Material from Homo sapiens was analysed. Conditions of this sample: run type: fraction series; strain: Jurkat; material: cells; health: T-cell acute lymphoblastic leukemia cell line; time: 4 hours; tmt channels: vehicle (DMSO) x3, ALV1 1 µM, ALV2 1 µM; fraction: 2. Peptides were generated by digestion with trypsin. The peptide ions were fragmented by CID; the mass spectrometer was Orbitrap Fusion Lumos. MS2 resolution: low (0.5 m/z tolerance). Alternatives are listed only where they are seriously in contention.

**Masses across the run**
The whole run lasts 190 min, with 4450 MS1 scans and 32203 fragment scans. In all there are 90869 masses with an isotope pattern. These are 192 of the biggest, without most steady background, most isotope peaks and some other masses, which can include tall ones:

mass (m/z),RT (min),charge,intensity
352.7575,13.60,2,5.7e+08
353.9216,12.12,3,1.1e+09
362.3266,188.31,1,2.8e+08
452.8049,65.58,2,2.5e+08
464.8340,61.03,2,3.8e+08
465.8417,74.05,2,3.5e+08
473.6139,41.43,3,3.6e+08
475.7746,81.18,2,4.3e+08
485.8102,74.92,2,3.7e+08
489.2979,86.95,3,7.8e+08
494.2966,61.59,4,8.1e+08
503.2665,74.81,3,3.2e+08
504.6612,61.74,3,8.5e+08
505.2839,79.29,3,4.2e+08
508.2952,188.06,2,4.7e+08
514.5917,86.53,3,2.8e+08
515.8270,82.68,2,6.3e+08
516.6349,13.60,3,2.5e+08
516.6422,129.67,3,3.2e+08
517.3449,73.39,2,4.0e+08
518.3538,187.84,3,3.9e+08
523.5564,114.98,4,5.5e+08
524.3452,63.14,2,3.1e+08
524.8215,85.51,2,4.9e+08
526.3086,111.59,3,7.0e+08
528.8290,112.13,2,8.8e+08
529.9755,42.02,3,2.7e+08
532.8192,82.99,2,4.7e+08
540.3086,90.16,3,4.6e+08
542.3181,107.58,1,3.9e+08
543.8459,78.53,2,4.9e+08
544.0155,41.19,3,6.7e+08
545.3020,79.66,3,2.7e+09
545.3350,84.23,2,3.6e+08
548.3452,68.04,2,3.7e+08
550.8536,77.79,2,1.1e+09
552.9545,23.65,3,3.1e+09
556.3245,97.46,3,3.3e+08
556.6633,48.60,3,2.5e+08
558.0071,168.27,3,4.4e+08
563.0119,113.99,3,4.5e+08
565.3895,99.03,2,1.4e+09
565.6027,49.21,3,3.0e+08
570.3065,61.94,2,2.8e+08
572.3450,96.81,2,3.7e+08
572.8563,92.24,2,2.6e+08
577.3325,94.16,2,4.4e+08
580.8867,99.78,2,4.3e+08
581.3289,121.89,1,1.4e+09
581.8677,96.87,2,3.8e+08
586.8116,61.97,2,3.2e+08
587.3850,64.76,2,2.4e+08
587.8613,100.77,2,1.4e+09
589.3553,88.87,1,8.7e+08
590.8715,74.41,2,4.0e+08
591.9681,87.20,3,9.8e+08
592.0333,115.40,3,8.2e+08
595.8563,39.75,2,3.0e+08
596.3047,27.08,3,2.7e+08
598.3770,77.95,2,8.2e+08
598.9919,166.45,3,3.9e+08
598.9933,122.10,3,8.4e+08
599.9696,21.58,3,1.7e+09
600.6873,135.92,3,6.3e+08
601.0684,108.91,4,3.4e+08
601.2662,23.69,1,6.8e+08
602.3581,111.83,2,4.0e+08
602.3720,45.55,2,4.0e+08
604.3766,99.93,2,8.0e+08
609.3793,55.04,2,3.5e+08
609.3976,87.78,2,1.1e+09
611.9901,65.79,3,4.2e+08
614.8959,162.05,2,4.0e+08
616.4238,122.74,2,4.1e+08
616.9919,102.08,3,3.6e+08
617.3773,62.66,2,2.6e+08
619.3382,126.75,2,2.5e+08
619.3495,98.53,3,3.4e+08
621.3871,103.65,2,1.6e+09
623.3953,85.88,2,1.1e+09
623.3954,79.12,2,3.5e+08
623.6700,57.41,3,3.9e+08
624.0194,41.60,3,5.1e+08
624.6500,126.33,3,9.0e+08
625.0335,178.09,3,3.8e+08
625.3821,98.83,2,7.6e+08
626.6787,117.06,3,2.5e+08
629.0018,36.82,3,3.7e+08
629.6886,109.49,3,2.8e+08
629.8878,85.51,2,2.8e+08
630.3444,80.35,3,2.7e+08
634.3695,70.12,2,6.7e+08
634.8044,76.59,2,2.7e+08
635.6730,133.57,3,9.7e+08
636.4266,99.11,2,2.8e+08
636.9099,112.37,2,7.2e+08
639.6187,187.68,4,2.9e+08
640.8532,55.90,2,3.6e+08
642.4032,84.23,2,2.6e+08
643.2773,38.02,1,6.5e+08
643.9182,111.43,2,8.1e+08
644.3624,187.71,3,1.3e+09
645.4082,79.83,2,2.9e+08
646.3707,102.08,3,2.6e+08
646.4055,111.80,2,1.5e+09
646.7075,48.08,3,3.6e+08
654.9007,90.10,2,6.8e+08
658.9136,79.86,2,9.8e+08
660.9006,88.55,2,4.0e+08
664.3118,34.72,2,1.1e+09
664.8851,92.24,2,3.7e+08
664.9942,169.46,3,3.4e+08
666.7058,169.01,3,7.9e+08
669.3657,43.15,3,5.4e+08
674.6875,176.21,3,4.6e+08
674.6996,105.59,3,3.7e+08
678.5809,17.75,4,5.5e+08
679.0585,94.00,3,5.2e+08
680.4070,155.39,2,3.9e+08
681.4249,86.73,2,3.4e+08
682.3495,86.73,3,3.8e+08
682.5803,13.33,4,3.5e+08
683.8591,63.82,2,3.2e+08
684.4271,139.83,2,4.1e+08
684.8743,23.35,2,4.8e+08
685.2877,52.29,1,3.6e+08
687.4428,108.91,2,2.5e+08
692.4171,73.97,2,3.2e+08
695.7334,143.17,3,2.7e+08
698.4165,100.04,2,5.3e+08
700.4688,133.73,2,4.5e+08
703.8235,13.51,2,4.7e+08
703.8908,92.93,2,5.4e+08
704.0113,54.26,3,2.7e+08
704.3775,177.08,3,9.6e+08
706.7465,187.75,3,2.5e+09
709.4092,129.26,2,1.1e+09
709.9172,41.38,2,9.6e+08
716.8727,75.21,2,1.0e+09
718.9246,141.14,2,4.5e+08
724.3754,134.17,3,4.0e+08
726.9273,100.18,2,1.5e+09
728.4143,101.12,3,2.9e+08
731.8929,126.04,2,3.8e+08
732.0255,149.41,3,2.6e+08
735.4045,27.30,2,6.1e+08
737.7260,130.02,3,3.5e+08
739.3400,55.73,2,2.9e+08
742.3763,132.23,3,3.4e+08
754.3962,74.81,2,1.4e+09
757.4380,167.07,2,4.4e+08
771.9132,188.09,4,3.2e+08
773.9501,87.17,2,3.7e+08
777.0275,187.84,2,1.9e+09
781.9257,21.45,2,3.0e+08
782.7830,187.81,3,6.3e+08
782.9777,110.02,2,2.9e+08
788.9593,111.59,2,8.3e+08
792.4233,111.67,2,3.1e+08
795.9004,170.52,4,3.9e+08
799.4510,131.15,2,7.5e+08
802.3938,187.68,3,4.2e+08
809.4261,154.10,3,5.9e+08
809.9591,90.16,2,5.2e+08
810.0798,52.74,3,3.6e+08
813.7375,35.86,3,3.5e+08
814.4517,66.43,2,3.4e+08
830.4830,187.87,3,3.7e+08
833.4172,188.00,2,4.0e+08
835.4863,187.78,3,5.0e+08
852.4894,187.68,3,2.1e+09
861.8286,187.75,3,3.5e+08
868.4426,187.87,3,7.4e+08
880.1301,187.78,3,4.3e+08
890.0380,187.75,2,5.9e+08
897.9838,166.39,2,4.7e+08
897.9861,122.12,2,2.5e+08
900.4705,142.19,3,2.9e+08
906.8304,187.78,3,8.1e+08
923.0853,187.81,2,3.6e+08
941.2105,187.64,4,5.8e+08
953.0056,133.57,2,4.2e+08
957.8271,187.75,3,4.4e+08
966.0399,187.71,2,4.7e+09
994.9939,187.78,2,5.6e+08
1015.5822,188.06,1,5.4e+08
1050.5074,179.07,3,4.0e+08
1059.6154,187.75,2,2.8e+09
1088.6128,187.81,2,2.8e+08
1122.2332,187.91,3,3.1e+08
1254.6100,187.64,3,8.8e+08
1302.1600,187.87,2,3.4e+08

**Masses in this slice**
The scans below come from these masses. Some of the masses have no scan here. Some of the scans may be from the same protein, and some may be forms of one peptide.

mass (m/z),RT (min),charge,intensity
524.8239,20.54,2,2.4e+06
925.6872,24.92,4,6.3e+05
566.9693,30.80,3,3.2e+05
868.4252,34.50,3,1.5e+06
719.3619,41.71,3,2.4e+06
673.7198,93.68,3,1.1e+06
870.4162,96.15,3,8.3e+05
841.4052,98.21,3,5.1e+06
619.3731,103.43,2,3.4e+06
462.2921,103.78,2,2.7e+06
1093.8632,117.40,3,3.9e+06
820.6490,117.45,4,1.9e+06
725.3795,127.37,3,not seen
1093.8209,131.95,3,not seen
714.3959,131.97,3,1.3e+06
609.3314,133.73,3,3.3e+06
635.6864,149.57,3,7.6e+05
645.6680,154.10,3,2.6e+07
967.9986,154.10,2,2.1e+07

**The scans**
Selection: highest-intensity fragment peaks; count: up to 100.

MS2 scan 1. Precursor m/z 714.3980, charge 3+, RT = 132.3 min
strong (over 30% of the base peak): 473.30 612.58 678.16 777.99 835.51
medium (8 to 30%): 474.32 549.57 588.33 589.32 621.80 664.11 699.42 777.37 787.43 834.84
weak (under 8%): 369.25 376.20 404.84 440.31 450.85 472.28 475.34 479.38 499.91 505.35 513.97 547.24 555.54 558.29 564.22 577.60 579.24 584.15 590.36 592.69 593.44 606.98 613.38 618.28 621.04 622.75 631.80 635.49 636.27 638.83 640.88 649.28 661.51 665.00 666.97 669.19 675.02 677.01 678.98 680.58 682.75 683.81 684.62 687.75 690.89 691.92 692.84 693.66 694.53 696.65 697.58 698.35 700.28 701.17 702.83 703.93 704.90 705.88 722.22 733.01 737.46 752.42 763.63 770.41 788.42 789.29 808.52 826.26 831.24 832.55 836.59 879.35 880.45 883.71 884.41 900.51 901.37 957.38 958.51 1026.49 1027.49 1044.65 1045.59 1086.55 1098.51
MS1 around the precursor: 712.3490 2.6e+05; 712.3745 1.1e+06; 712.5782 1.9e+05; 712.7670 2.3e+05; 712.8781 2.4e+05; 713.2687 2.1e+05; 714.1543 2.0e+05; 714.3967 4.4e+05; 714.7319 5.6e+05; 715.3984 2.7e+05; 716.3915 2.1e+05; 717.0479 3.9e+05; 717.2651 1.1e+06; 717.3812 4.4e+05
Best match: (tmt)-HADALAAFASGLAQDPK(tmt)
Match confidence: 0.99
Protein: Tetratricopeptide repeat protein 28 (TTC28, Q96AY4)
Fragment ions:
376.20 → y1
473.30 → y2
474.32 → y2 13C
549.57 → b9²⁺ or y9-H2O²⁺
588.33 → y3
589.32 → y3 13C
612.58 → b11-H2O²⁺
621.80 → b11²⁺
631.80 → y10²⁺
678.16 → b12²⁺
698.35 → y4-H2O
699.42 → y4-NH3
700.28 → y4-NH3 13C
702.83 → y12²⁺
777.37 → b14²⁺
787.43 → y5
788.42 → y5 13C
834.84 → b15²⁺
900.51 → y6
901.37 → y6 13C

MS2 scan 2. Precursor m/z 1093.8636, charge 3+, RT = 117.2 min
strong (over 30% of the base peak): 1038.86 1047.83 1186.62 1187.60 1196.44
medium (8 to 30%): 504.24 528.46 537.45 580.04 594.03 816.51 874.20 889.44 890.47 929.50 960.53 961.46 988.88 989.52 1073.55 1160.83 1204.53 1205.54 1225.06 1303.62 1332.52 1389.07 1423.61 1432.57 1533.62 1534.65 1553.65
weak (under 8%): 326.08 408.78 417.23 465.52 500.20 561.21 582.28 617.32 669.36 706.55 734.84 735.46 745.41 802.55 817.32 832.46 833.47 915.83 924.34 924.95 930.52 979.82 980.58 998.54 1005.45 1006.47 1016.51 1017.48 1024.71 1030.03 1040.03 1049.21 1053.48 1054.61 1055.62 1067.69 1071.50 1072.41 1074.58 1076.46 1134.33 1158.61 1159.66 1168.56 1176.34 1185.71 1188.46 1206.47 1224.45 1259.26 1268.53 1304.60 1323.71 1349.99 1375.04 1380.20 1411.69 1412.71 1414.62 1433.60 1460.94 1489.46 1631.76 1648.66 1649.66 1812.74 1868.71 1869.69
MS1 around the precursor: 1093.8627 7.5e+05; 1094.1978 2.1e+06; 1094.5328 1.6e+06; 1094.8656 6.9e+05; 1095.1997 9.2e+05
Best match: (tmt)-SGAHSFISGLPQGYDTEVDEAGSQLSGGQR
Match confidence: 0.99
Protein: Antigen peptide transporter 1 (TAP1, Q03518)
Fragment ions:
408.78 → b6²⁺
504.24 → y5
528.46 → b9-H2O²⁺
537.45 → b9²⁺
582.28 → b4
594.03 → b10²⁺
617.32 → y6
669.36 → b5
734.84 → b13²⁺
745.41 → y7
832.46 → y8
833.47 → y8 13C
874.20 → b15²⁺
889.44 → y9
890.47 → y9 13C
929.50 → b7
930.52 → b7 13C
960.53 → y10
961.46 → y10 13C
988.88 → b17²⁺ or y29³⁺
998.54 → b8-H2O
1016.51 → b8
1017.48 → b8 13C
1038.86 → b18²⁺
1047.83 → y20²⁺
1071.50 → y11-H2O
1073.55 → b9
1074.58 → b9 13C
1158.61 → a10
1160.83 → b20²⁺
1186.62 → b10
1187.60 → b10 13C
1196.44 → b21²⁺
1204.53 → y12
1205.54 → y12 13C
1225.06 → b22²⁺
1303.62 → y13
1304.60 → y13 13C
1332.52 → b24²⁺
1389.07 → b25²⁺
1411.69 → b12
1412.71 → b12 13C
1414.62 → y14-H2O
1423.61 → b26-NH3²⁺ or b26-H2O²⁺
1432.57 → y14
1433.60 → y14 13C
1533.62 → y15
1534.65 → y15 13C
1553.65 → b29²⁺
1648.66 → y16
1649.66 → y16 13C

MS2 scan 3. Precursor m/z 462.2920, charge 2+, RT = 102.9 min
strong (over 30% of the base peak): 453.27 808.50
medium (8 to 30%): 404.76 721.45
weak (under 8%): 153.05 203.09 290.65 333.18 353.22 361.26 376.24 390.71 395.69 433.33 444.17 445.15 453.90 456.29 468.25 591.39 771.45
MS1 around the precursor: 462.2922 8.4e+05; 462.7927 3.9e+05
Best match: (tmt)-LLPPASP
Match confidence: 0.75
Other candidates: (tmt)-LIPPASP, probability 0.10; (tmt)-ILPPASP, probability 0.10
These differ only by I and L, which have the same mass.
Protein: Telomere length regulation protein TEL2 homolog (TELO2, Q9Y4R8) (or a close relative)
Fragment ions, assuming the first:
203.09 → y2
353.22 → y4-H2O
453.27 → precursor-H2O²⁺
456.29 → b2
468.25 → y5
721.45 → b5
808.50 → b6

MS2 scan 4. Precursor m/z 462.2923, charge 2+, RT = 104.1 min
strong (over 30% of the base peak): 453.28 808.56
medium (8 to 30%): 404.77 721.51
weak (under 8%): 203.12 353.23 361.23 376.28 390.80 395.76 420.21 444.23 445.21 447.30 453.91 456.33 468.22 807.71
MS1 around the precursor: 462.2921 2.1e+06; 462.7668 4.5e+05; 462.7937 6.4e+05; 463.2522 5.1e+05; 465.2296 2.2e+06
Best match: (tmt)-LLPPASP
Match confidence: 0.75
Other candidates: (tmt)-LIPPASP, probability 0.05; (tmt)-ILPPASP, probability 0.05
These differ only by I and L, which have the same mass.
Protein: Telomere length regulation protein TEL2 homolog (TELO2, Q9Y4R8) (or a close relative)
Fragment ions, assuming the first:
203.12 → y2
353.23 → y4-H2O
453.28 → precursor-H2O²⁺
456.33 → b2
468.22 → y5
721.51 → b5
808.56 → b6

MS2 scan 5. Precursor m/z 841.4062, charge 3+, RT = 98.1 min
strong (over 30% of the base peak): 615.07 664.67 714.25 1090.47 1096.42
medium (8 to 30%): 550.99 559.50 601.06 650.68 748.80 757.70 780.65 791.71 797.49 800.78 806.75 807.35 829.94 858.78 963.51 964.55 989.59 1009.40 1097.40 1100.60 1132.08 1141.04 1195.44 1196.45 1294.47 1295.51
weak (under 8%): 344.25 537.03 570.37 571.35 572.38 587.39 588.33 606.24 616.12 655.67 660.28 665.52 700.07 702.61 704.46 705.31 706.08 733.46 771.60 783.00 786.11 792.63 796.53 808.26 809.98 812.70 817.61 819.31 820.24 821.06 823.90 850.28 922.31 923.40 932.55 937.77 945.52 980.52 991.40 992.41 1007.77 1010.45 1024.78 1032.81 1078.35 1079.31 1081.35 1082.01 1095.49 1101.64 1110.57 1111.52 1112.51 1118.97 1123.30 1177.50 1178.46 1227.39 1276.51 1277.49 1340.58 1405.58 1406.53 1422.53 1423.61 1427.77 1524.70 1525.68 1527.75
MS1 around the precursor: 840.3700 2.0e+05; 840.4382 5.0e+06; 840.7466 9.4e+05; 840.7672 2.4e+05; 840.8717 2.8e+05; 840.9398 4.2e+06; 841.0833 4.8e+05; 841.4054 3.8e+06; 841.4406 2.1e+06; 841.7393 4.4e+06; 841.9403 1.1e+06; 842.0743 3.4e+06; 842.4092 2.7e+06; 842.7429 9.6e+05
Best match: (tmt)-GILGYTEHQVVSSDFNSDTHS
Match confidence: 0.99
Protein: Glyceraldehyde-3-phosphate dehydrogenase (GAPDH, P04406)
Fragment ions:
344.25 → y3
550.99 → b8²⁺
570.37 → b4
615.07 → b9²⁺
660.28 → y6
664.67 → b10²⁺
714.25 → b11²⁺
733.46 → b5
757.70 → b12²⁺
780.65 → y14²⁺
806.75 → b20³⁺
807.35 → y7
808.26 → y7 13C
858.78 → b14²⁺
922.31 → y8
945.52 → b7-H2O
963.51 → b7
964.55 → b7 13C
991.40 → y9-H2O
1009.40 → y9
1010.45 → y9 13C
1090.47 → b18²⁺
1096.42 → y10
1097.40 → y10 13C
1100.60 → b8
1101.64 → b8 13C
1141.04 → b19²⁺
1177.50 → y11-H2O
1195.44 → y11
1294.47 → y12
1295.51 → y12 13C
1422.53 → y13

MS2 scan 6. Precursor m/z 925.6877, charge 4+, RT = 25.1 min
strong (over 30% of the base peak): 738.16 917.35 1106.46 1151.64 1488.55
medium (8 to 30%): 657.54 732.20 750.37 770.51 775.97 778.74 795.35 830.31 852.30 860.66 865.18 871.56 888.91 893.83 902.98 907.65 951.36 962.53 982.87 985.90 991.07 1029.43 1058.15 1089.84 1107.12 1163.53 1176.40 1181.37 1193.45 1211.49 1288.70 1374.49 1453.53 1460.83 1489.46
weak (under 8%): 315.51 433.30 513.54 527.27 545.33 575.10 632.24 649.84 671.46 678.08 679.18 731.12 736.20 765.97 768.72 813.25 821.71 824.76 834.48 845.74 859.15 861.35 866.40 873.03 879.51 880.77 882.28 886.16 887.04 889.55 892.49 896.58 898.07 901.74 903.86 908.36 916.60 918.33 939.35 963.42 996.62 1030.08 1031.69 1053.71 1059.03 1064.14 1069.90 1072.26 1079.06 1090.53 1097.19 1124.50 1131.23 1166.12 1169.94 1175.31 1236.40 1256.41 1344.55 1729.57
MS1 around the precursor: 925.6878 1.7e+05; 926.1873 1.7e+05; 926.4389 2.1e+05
Best match: not identified

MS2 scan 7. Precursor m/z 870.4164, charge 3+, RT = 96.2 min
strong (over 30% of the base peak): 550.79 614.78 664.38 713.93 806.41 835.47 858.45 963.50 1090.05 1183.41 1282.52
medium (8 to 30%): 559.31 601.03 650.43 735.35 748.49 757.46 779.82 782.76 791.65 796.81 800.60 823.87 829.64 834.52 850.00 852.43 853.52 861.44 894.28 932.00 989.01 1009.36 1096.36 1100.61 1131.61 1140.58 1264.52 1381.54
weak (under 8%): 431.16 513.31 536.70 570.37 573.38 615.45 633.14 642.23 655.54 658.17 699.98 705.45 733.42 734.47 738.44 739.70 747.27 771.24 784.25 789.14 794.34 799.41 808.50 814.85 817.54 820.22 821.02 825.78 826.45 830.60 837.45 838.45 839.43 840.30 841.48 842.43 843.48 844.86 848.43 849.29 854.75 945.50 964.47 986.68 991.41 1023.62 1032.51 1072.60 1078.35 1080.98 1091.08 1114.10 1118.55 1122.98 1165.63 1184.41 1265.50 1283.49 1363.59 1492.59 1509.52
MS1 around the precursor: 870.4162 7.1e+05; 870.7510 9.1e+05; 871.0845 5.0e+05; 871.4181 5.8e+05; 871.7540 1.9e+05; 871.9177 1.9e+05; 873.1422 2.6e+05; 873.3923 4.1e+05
Against scan 5, the neutral mass is about 87.03 Da heavier. Recurring here: scan 5's b9²⁺, b10²⁺, b11²⁺, b12²⁺, b14²⁺, b18²⁺, b19²⁺ and b20³⁺. Shifted by that mass: scan 5's y3 to 431.16 (y4 here), y6 to 747.27 (y7 here), y7 to 894.28 (y8 here), y8 to 1009.36 (y9 here), y9 to 1096.36 (y10 here).
Best match: (tmt)-GILGYTEHQVVSSDFNSDTHSS
Match confidence: 0.99
Protein: Glyceraldehyde-3-phosphate dehydrogenase (GAPDH, P04406)
Fragment ions:
431.16 → y4
513.31 → b3
550.79 → b8²⁺
570.37 → b4
614.78 → b9²⁺
664.38 → b10²⁺
713.93 → b11²⁺
733.42 → b5
734.47 → b5 13C
747.27 → y7
748.49 → b12-H2O²⁺
757.46 → b12²⁺
806.41 → b20³⁺
823.87 → y15²⁺
834.52 → b6
835.47 → b21³⁺
858.45 → b14²⁺
894.28 → y8
932.00 → b15²⁺
945.50 → b7-H2O
963.50 → b7
964.47 → b7 13C
989.01 → b16²⁺
991.41 → y9-H2O
1009.36 → y9
1032.51 → b17²⁺
1078.35 → y10-H2O
1090.05 → b18²⁺
1096.36 → y10
1100.61 → b8
1131.61 → b19-H2O²⁺
1140.58 → b19²⁺
1183.41 → y11
1184.41 → y11 13C
1264.52 → y12-H2O
1282.52 → y12
1283.49 → y12 13C
1363.59 → y13-H2O
1381.54 → y13
1492.59 → y14-NH3
1509.52 → y14

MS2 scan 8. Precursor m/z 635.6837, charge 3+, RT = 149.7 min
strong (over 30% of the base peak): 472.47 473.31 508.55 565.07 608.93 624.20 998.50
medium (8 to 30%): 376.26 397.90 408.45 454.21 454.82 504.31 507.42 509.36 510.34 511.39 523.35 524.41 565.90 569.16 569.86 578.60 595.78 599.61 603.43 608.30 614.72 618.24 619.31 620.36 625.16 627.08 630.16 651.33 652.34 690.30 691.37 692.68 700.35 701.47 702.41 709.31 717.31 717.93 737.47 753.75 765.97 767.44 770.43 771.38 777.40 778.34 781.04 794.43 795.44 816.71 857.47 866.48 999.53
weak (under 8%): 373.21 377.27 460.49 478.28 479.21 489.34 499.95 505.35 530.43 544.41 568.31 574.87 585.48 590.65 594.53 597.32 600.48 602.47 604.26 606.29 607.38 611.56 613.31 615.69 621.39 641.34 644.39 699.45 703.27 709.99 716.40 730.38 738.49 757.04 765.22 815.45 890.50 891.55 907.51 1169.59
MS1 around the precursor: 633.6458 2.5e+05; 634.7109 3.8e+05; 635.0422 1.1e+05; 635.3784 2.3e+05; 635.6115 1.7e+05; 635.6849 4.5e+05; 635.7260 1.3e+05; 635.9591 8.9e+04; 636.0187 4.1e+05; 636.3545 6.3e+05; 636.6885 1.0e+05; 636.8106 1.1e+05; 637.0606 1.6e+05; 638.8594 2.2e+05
Best match: (tmt)-SSQVAIEALSAM(ox)PTVR
Match confidence: 0.99
Protein: Antigen peptide transporter 1 (TAP1, Q03518)
Fragment ions:
376.26 → a2
472.47 → y4
504.31 → a3
508.55 → b8²⁺
565.07 → b9²⁺
608.30 → b10²⁺
613.31 → b4-H2O
619.31 → y5
690.30 → y6
717.31 → b12²⁺
765.97 → b13²⁺
777.40 → y7
815.45 → b6
816.71 → b14²⁺
890.50 → y8

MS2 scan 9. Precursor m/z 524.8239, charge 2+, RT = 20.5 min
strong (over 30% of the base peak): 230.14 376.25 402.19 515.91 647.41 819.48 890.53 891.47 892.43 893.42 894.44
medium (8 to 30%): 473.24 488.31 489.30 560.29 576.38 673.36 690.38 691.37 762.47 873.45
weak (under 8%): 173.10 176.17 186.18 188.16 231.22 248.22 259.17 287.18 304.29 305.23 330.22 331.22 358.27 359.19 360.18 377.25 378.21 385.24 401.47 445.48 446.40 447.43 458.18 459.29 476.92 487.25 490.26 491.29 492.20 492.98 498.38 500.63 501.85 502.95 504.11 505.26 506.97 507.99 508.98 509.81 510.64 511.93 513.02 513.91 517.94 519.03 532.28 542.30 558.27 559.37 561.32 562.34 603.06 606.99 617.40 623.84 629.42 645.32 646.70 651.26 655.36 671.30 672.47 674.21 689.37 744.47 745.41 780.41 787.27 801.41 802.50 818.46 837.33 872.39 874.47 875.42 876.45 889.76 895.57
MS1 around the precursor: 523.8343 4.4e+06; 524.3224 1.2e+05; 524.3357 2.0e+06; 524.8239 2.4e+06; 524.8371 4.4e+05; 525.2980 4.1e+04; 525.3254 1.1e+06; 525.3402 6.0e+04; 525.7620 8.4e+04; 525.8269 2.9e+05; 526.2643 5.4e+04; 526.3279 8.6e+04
Best match: (tmt)-M(ox)LALISR
Match confidence: 0.90
Protein: ADP-ribosylation factor-like protein 8B (ARL8B, Q9NVJ2)
Fragment ions:
473.24 → b2-NH3
488.31 → y4
515.91 → precursor-H2O²⁺
542.30 → y5-NH3
559.37 → y5
672.47 → y6

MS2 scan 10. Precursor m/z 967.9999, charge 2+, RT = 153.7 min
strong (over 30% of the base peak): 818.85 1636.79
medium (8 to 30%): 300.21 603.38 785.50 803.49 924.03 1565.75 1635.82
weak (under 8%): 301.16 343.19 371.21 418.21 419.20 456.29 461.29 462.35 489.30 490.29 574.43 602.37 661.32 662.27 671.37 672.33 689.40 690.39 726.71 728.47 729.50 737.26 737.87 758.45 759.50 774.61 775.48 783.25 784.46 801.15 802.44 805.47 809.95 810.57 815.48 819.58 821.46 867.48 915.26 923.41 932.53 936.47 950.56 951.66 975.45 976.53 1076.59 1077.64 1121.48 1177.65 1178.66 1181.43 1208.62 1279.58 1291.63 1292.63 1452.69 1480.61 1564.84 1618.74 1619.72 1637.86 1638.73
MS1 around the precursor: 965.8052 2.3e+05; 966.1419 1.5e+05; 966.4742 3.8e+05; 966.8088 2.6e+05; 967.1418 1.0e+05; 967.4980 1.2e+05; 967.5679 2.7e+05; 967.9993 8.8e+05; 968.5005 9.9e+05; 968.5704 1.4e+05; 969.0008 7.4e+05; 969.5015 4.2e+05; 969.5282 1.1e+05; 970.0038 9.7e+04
Best match: (tmt)-IISNASC(cam)TTNC(cam)LAPLA
Match confidence: 0.90
Protein: Glyceraldehyde-3-phosphate dehydrogenase (GAPDH, P04406)
Fragment ions:
300.21 → y3
371.21 → y4
456.29 → b2
728.47 → b5
1177.65 → b9
1291.63 → b10
1564.84 → b12
1635.82 → b13

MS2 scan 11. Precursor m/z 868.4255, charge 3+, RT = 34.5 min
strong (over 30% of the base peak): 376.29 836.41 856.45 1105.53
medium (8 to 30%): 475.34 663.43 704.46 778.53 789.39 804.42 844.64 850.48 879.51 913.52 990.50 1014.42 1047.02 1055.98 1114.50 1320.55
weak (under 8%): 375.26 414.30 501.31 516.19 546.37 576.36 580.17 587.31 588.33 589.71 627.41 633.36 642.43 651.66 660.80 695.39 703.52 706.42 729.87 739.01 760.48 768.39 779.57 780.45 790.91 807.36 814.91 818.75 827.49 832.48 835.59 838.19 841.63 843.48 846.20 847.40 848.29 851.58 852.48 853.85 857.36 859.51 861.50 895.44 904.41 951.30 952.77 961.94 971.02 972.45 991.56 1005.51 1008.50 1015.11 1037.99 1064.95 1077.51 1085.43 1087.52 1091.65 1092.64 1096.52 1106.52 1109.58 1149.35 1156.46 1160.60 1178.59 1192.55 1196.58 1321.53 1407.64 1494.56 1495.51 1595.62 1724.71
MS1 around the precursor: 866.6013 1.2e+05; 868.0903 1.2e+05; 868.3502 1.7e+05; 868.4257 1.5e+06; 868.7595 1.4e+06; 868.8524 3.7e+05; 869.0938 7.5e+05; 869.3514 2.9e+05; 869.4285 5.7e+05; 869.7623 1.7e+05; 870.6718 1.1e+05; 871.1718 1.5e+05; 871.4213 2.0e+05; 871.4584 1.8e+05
Best match: (tmt)-LASSDTGESDQSSTETDSTVK(tmt)
Match confidence: 0.99
Protein: Tetratricopeptide repeat protein 28 (TTC28, Q96AY4)
Fragment ions:
376.29 → y1
414.30 → b2
475.34 → y2
576.36 → y3
660.80 → b11²⁺
663.43 → y4
695.39 → b12-H2O²⁺
703.52 → b5
704.46 → b12²⁺
739.01 → b13-H2O²⁺
778.53 → y5
779.57 → y5 13C
789.39 → b14-H2O²⁺
804.42 → b6
853.85 → b15-H2O²⁺
879.51 → y6
904.41 → b16-H2O²⁺
913.52 → b16²⁺
961.94 → b17-H2O²⁺
971.02 → b17²⁺
990.50 → b8
991.56 → b8 13C
1005.51 → b18-H2O²⁺
1014.42 → b18²⁺
1055.98 → b19-H2O²⁺
1064.95 → b19²⁺
1077.51 → b9
1092.64 → y8-NH3
1105.53 → b20-H2O²⁺
1109.58 → y8
1114.50 → b20²⁺
1192.55 → b10
1196.58 → y9
1320.55 → b11
1321.53 → b11 13C
1407.64 → b12
1494.56 → b13
1495.51 → b13 13C
1724.71 → b15

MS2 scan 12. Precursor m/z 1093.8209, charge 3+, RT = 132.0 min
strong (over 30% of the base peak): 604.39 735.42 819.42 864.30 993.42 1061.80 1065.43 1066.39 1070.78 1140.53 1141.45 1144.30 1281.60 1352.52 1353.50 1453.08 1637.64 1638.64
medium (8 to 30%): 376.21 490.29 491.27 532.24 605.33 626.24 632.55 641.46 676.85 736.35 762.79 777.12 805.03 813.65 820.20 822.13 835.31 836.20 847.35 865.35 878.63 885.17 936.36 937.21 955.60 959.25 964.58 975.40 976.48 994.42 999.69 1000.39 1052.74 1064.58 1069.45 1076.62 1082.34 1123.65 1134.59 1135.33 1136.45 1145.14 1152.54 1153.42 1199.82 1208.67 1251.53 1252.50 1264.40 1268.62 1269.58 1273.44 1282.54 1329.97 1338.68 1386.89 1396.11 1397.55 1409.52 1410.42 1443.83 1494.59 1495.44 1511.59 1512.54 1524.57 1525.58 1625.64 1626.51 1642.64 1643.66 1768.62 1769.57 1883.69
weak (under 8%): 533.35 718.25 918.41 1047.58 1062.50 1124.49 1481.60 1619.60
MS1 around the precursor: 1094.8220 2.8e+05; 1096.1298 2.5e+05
Best match: (tmt)-AC(cam)ASSETESEAGDIMDQQFEEMNNK(tmt)
Match confidence: 0.99
Protein: Tetratricopeptide repeat protein 28 (TTC28, Q96AY4)
Fragment ions:
376.21 → y1
490.29 → y2
491.27 → y2 13C
532.24 → b3
604.39 → y3
605.33 → y3 13C
718.25 → y4-NH3
735.42 → y4
736.35 → y4 13C
762.79 → b13²⁺
819.42 → b14²⁺
835.31 → b6
836.20 → b6 13C
847.35 → y5-NH3
864.30 → y5
865.35 → y5 13C
878.63 → y12²⁺
885.17 → b15²⁺
918.41 → b7-H2O
936.36 → b7
937.21 → b7 13C
964.58 → y14²⁺
975.40 → y6-H2O
993.42 → y6
994.42 → y6 13C
1000.39 → y15²⁺
1047.58 → b8-H2O
1064.58 → y16²⁺
1065.43 → b8
1066.39 → b8 13C
1070.78 → b18²⁺
1140.53 → y7
1141.45 → y7 13C
1144.30 → b19²⁺
1152.54 → b9
1153.42 → b9 13C
1208.67 → b20²⁺
1251.53 → y8-NH3
1268.62 → y8
1269.58 → y8 13C
1273.44 → b21²⁺
1281.60 → b10
1282.54 → b10 13C
1338.68 → b22²⁺
1352.52 → b11
1409.52 → b12
1410.42 → b12 13C
1453.08 → b24²⁺
1494.59 → y10-NH3
1495.44 → y10-NH3 13C
1511.59 → y10
1524.57 → b13
1619.60 → b14-H2O
1625.64 → y11-NH3
1626.51 → y11-NH3 13C
1637.64 → b14
1642.64 → y11
1643.66 → y11 13C
1768.62 → b15
1769.57 → b15 13C
1883.69 → b16

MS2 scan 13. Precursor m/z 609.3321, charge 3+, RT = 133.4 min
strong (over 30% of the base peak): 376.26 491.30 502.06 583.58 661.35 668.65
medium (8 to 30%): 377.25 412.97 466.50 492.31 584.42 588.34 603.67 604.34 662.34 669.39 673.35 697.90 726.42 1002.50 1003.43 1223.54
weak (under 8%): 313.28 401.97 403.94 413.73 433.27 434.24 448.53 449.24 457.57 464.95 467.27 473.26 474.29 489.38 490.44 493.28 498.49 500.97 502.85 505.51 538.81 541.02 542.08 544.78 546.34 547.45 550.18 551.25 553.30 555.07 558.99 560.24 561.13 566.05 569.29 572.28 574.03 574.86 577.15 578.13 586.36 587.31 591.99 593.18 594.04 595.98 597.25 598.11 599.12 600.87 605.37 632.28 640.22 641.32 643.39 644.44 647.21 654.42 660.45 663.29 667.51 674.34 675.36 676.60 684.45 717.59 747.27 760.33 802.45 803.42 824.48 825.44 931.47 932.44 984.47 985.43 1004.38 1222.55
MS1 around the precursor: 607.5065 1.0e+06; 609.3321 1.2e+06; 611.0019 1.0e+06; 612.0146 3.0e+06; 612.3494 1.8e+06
Best match: (tmt)-C(cam)GLIEEAYGLDK(tmt)
Match confidence: 0.99
Protein: Importin subunit alpha-7 (KPNA6, O60684)
Fragment ions:
376.26 → y1
377.25 → y1 13C
412.97 → y5²⁺
466.50 → b6²⁺
473.26 → y2-H2O
491.30 → y2
492.31 → y2 13C
502.06 → b7²⁺
560.24 → b3
561.13 → b3 13C
583.58 → b8²⁺
586.36 → y3-H2O
587.31 → y3-H2O 13C
603.67 → precursor-H2O³⁺
604.34 → y3
605.37 → y3 13C
643.39 → y4-H2O
661.35 → y4
668.65 → b10²⁺
673.35 → b4
802.45 → b5
824.48 → y5
931.47 → b6
984.47 → b7-H2O
1002.50 → b7
1222.55 → b9

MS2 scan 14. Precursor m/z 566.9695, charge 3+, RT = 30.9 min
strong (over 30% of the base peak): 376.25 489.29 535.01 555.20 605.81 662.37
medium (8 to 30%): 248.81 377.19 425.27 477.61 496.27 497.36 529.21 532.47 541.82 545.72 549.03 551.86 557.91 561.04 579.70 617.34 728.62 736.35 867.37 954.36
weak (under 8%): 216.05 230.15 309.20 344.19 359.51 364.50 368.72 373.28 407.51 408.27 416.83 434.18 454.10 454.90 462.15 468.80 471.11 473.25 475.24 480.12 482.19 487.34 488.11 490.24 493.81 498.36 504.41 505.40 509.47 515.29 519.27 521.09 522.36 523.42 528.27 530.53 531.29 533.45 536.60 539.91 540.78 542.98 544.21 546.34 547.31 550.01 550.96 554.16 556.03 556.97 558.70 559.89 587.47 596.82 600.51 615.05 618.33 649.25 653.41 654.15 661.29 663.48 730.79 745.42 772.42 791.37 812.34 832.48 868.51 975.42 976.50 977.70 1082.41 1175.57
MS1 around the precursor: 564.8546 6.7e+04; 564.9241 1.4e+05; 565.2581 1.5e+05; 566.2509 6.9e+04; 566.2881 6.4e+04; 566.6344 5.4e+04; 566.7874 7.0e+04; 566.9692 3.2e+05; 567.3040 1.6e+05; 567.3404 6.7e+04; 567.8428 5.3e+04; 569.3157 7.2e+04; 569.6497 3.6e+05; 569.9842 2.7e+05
Best match: (tmt)-NSM(ox)ASMSQQLK(tmt)
Match confidence: 0.95
Protein: Inhibitor of nuclear factor kappa-B kinase subunit beta (IKBKB, O14920)
Fragment ions:
344.19 → b1
376.25 → y1
377.19 → y1 13C
425.27 → b6-H2O²⁺
477.61 → b7²⁺
482.19 → y6²⁺
489.29 → y2
490.24 → y2 13C
541.82 → b8²⁺
605.81 → b9²⁺
617.34 → y3
618.33 → y3 13C
649.25 → b4
662.37 → b10²⁺
736.35 → b5
745.42 → y4
832.48 → y5
867.37 → b6
868.51 → b6 13C
954.36 → b7
1082.41 → b8

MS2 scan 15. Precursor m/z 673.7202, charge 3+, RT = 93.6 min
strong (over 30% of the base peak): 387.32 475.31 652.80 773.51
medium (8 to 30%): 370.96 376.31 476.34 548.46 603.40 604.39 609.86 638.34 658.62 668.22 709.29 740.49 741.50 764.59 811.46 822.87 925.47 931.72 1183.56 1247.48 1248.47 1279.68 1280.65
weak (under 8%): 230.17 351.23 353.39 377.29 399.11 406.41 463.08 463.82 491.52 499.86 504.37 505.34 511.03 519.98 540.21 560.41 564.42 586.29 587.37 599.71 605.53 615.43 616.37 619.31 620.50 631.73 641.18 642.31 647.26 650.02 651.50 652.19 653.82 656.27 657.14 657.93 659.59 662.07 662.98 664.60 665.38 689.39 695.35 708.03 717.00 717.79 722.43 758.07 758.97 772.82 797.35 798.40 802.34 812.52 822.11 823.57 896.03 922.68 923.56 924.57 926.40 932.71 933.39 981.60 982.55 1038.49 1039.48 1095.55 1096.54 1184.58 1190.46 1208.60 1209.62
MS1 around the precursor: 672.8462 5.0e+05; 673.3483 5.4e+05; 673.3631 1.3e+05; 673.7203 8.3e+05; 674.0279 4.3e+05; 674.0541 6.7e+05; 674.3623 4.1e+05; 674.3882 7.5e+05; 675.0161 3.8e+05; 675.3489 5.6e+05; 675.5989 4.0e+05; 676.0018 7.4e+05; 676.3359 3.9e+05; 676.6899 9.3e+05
Best match: (tmt)-FYEQQLGLAHQVK(tmt)
Match confidence: 0.99
Protein: Tetratricopeptide repeat protein 28 (TTC28, Q96AY4)
Fragment ions:
370.96 → y4²⁺
376.31 → y1
475.31 → y2
476.34 → y2 13C
540.21 → b2
548.46 → b7²⁺ or y12³⁺
603.40 → y3
709.29 → b10²⁺
722.43 → y4-H2O
740.49 → y4
741.50 → y4 13C
797.35 → b4
811.46 → y5
812.52 → y5 13C
822.87 → b12²⁺
925.47 → b5
926.40 → b5 13C
981.60 → y7
1038.49 → b6
1095.55 → b7
1208.60 → b8
1279.68 → b9

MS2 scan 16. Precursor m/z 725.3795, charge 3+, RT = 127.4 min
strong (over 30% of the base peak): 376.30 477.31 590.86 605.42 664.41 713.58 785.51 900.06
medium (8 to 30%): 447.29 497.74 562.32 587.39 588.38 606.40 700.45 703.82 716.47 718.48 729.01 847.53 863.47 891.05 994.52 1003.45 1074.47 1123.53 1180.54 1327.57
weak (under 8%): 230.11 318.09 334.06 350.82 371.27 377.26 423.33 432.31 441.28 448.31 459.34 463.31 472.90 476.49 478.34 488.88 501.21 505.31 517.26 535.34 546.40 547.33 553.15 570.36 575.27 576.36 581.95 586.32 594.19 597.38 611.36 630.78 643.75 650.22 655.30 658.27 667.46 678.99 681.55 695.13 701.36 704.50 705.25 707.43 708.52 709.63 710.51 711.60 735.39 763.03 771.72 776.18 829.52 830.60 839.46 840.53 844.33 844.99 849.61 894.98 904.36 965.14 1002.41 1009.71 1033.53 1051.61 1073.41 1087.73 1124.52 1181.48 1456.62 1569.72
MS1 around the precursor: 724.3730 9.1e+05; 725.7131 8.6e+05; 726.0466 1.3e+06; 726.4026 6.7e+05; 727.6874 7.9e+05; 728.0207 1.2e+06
Best match: (tmt)-AYAAEQMEGFELQTK(tmt)
Match confidence: 0.99
Protein: GRIP and coiled-coil domain-containing protein 1 (GCC1, Q96CN9)
Fragment ions:
376.30 → y1
377.26 → y1 13C
447.29 → b2-NH3
448.31 → b2-NH3 13C
459.34 → y2-H2O
477.31 → y2
478.34 → y2 13C
497.74 → b7²⁺
535.34 → b3
562.32 → b8²⁺
587.39 → y3-H2O
590.86 → y8²⁺ or b9²⁺
605.42 → y3
664.41 → b10²⁺
700.45 → y4-H2O
701.36 → y4-H2O 13C
707.43 → a5
718.48 → y4
729.01 → b11²⁺
735.39 → b5
785.51 → b12²⁺
829.52 → y5-H2O
830.60 → y5-H2O 13C
847.53 → y5
863.47 → b6
891.05 → b14-H2O²⁺
900.06 → b14²⁺
994.52 → b7 or y6
1051.61 → y7
1123.53 → b8
1124.52 → b8 13C
1180.54 → b9
1181.48 → b9 13C
1327.57 → b10
1456.62 → b11
1569.72 → b12

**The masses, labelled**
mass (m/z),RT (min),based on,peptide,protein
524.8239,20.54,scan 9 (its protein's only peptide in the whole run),(tmt)-M(ox)LALISR,ARL8B (rests on one peptide)
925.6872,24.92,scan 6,not assigned,-
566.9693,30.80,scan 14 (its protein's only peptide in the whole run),(tmt)-NSM(ox)ASMSQQLK(tmt),IKBKB (rests on one peptide)
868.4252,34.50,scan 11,(tmt)-LASSDTGESDQSSTETDSTVK(tmt),TTC28
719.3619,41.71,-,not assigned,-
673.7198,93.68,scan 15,(tmt)-FYEQQLGLAHQVK(tmt),TTC28
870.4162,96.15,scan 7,(tmt)-GILGYTEHQVVSSDFNSDTHSS,GAPDH
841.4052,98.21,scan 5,(tmt)-GILGYTEHQVVSSDFNSDTHS,GAPDH
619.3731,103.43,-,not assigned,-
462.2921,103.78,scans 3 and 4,(tmt)-LLPPASP (I or L uncertain),TELO2 (or a close relative)
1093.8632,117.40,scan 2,(tmt)-SGAHSFISGLPQGYDTEVDEAGSQLSGGQR,TAP1
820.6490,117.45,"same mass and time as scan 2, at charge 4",(tmt)-SGAHSFISGLPQGYDTEVDEAGSQLSGGQR,TAP1
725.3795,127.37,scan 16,(tmt)-AYAAEQMEGFELQTK(tmt),GCC1
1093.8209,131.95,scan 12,(tmt)-AC(cam)ASSETESEAGDIMDQQFEEMNNK(tmt),TTC28
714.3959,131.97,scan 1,(tmt)-HADALAAFASGLAQDPK(tmt),TTC28
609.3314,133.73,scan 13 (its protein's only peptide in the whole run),(tmt)-C(cam)GLIEEAYGLDK(tmt),KPNA6 (rests on one peptide)
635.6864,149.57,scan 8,(tmt)-SSQVAIEALSAM(ox)PTVR,TAP1
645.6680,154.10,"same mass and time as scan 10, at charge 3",(tmt)-IISNASC(cam)TTNC(cam)LAPLA,GAPDH
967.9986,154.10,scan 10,(tmt)-IISNASC(cam)TTNC(cam)LAPLA,GAPDH

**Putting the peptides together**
- Scans 1, 11, 12 and 15: 4 peptides of Tetratricopeptide repeat protein 28 (TTC28, Q96AY4). These scans cover residues 142-158, 736-748, 1312-1336 and 2128-2148 of its 2481 residues.
- Scans 2 and 8: 2 peptides of Antigen peptide transporter 1 (TAP1, Q03518). These scans cover residues 363-378 and 619-648 of its 748 residues.
- Scans 5, 7 and 10: 3 peptides of Glyceraldehyde-3-phosphate dehydrogenase (GAPDH, P04406). These scans cover residues 146-161 and 272-293 of its 335 residues.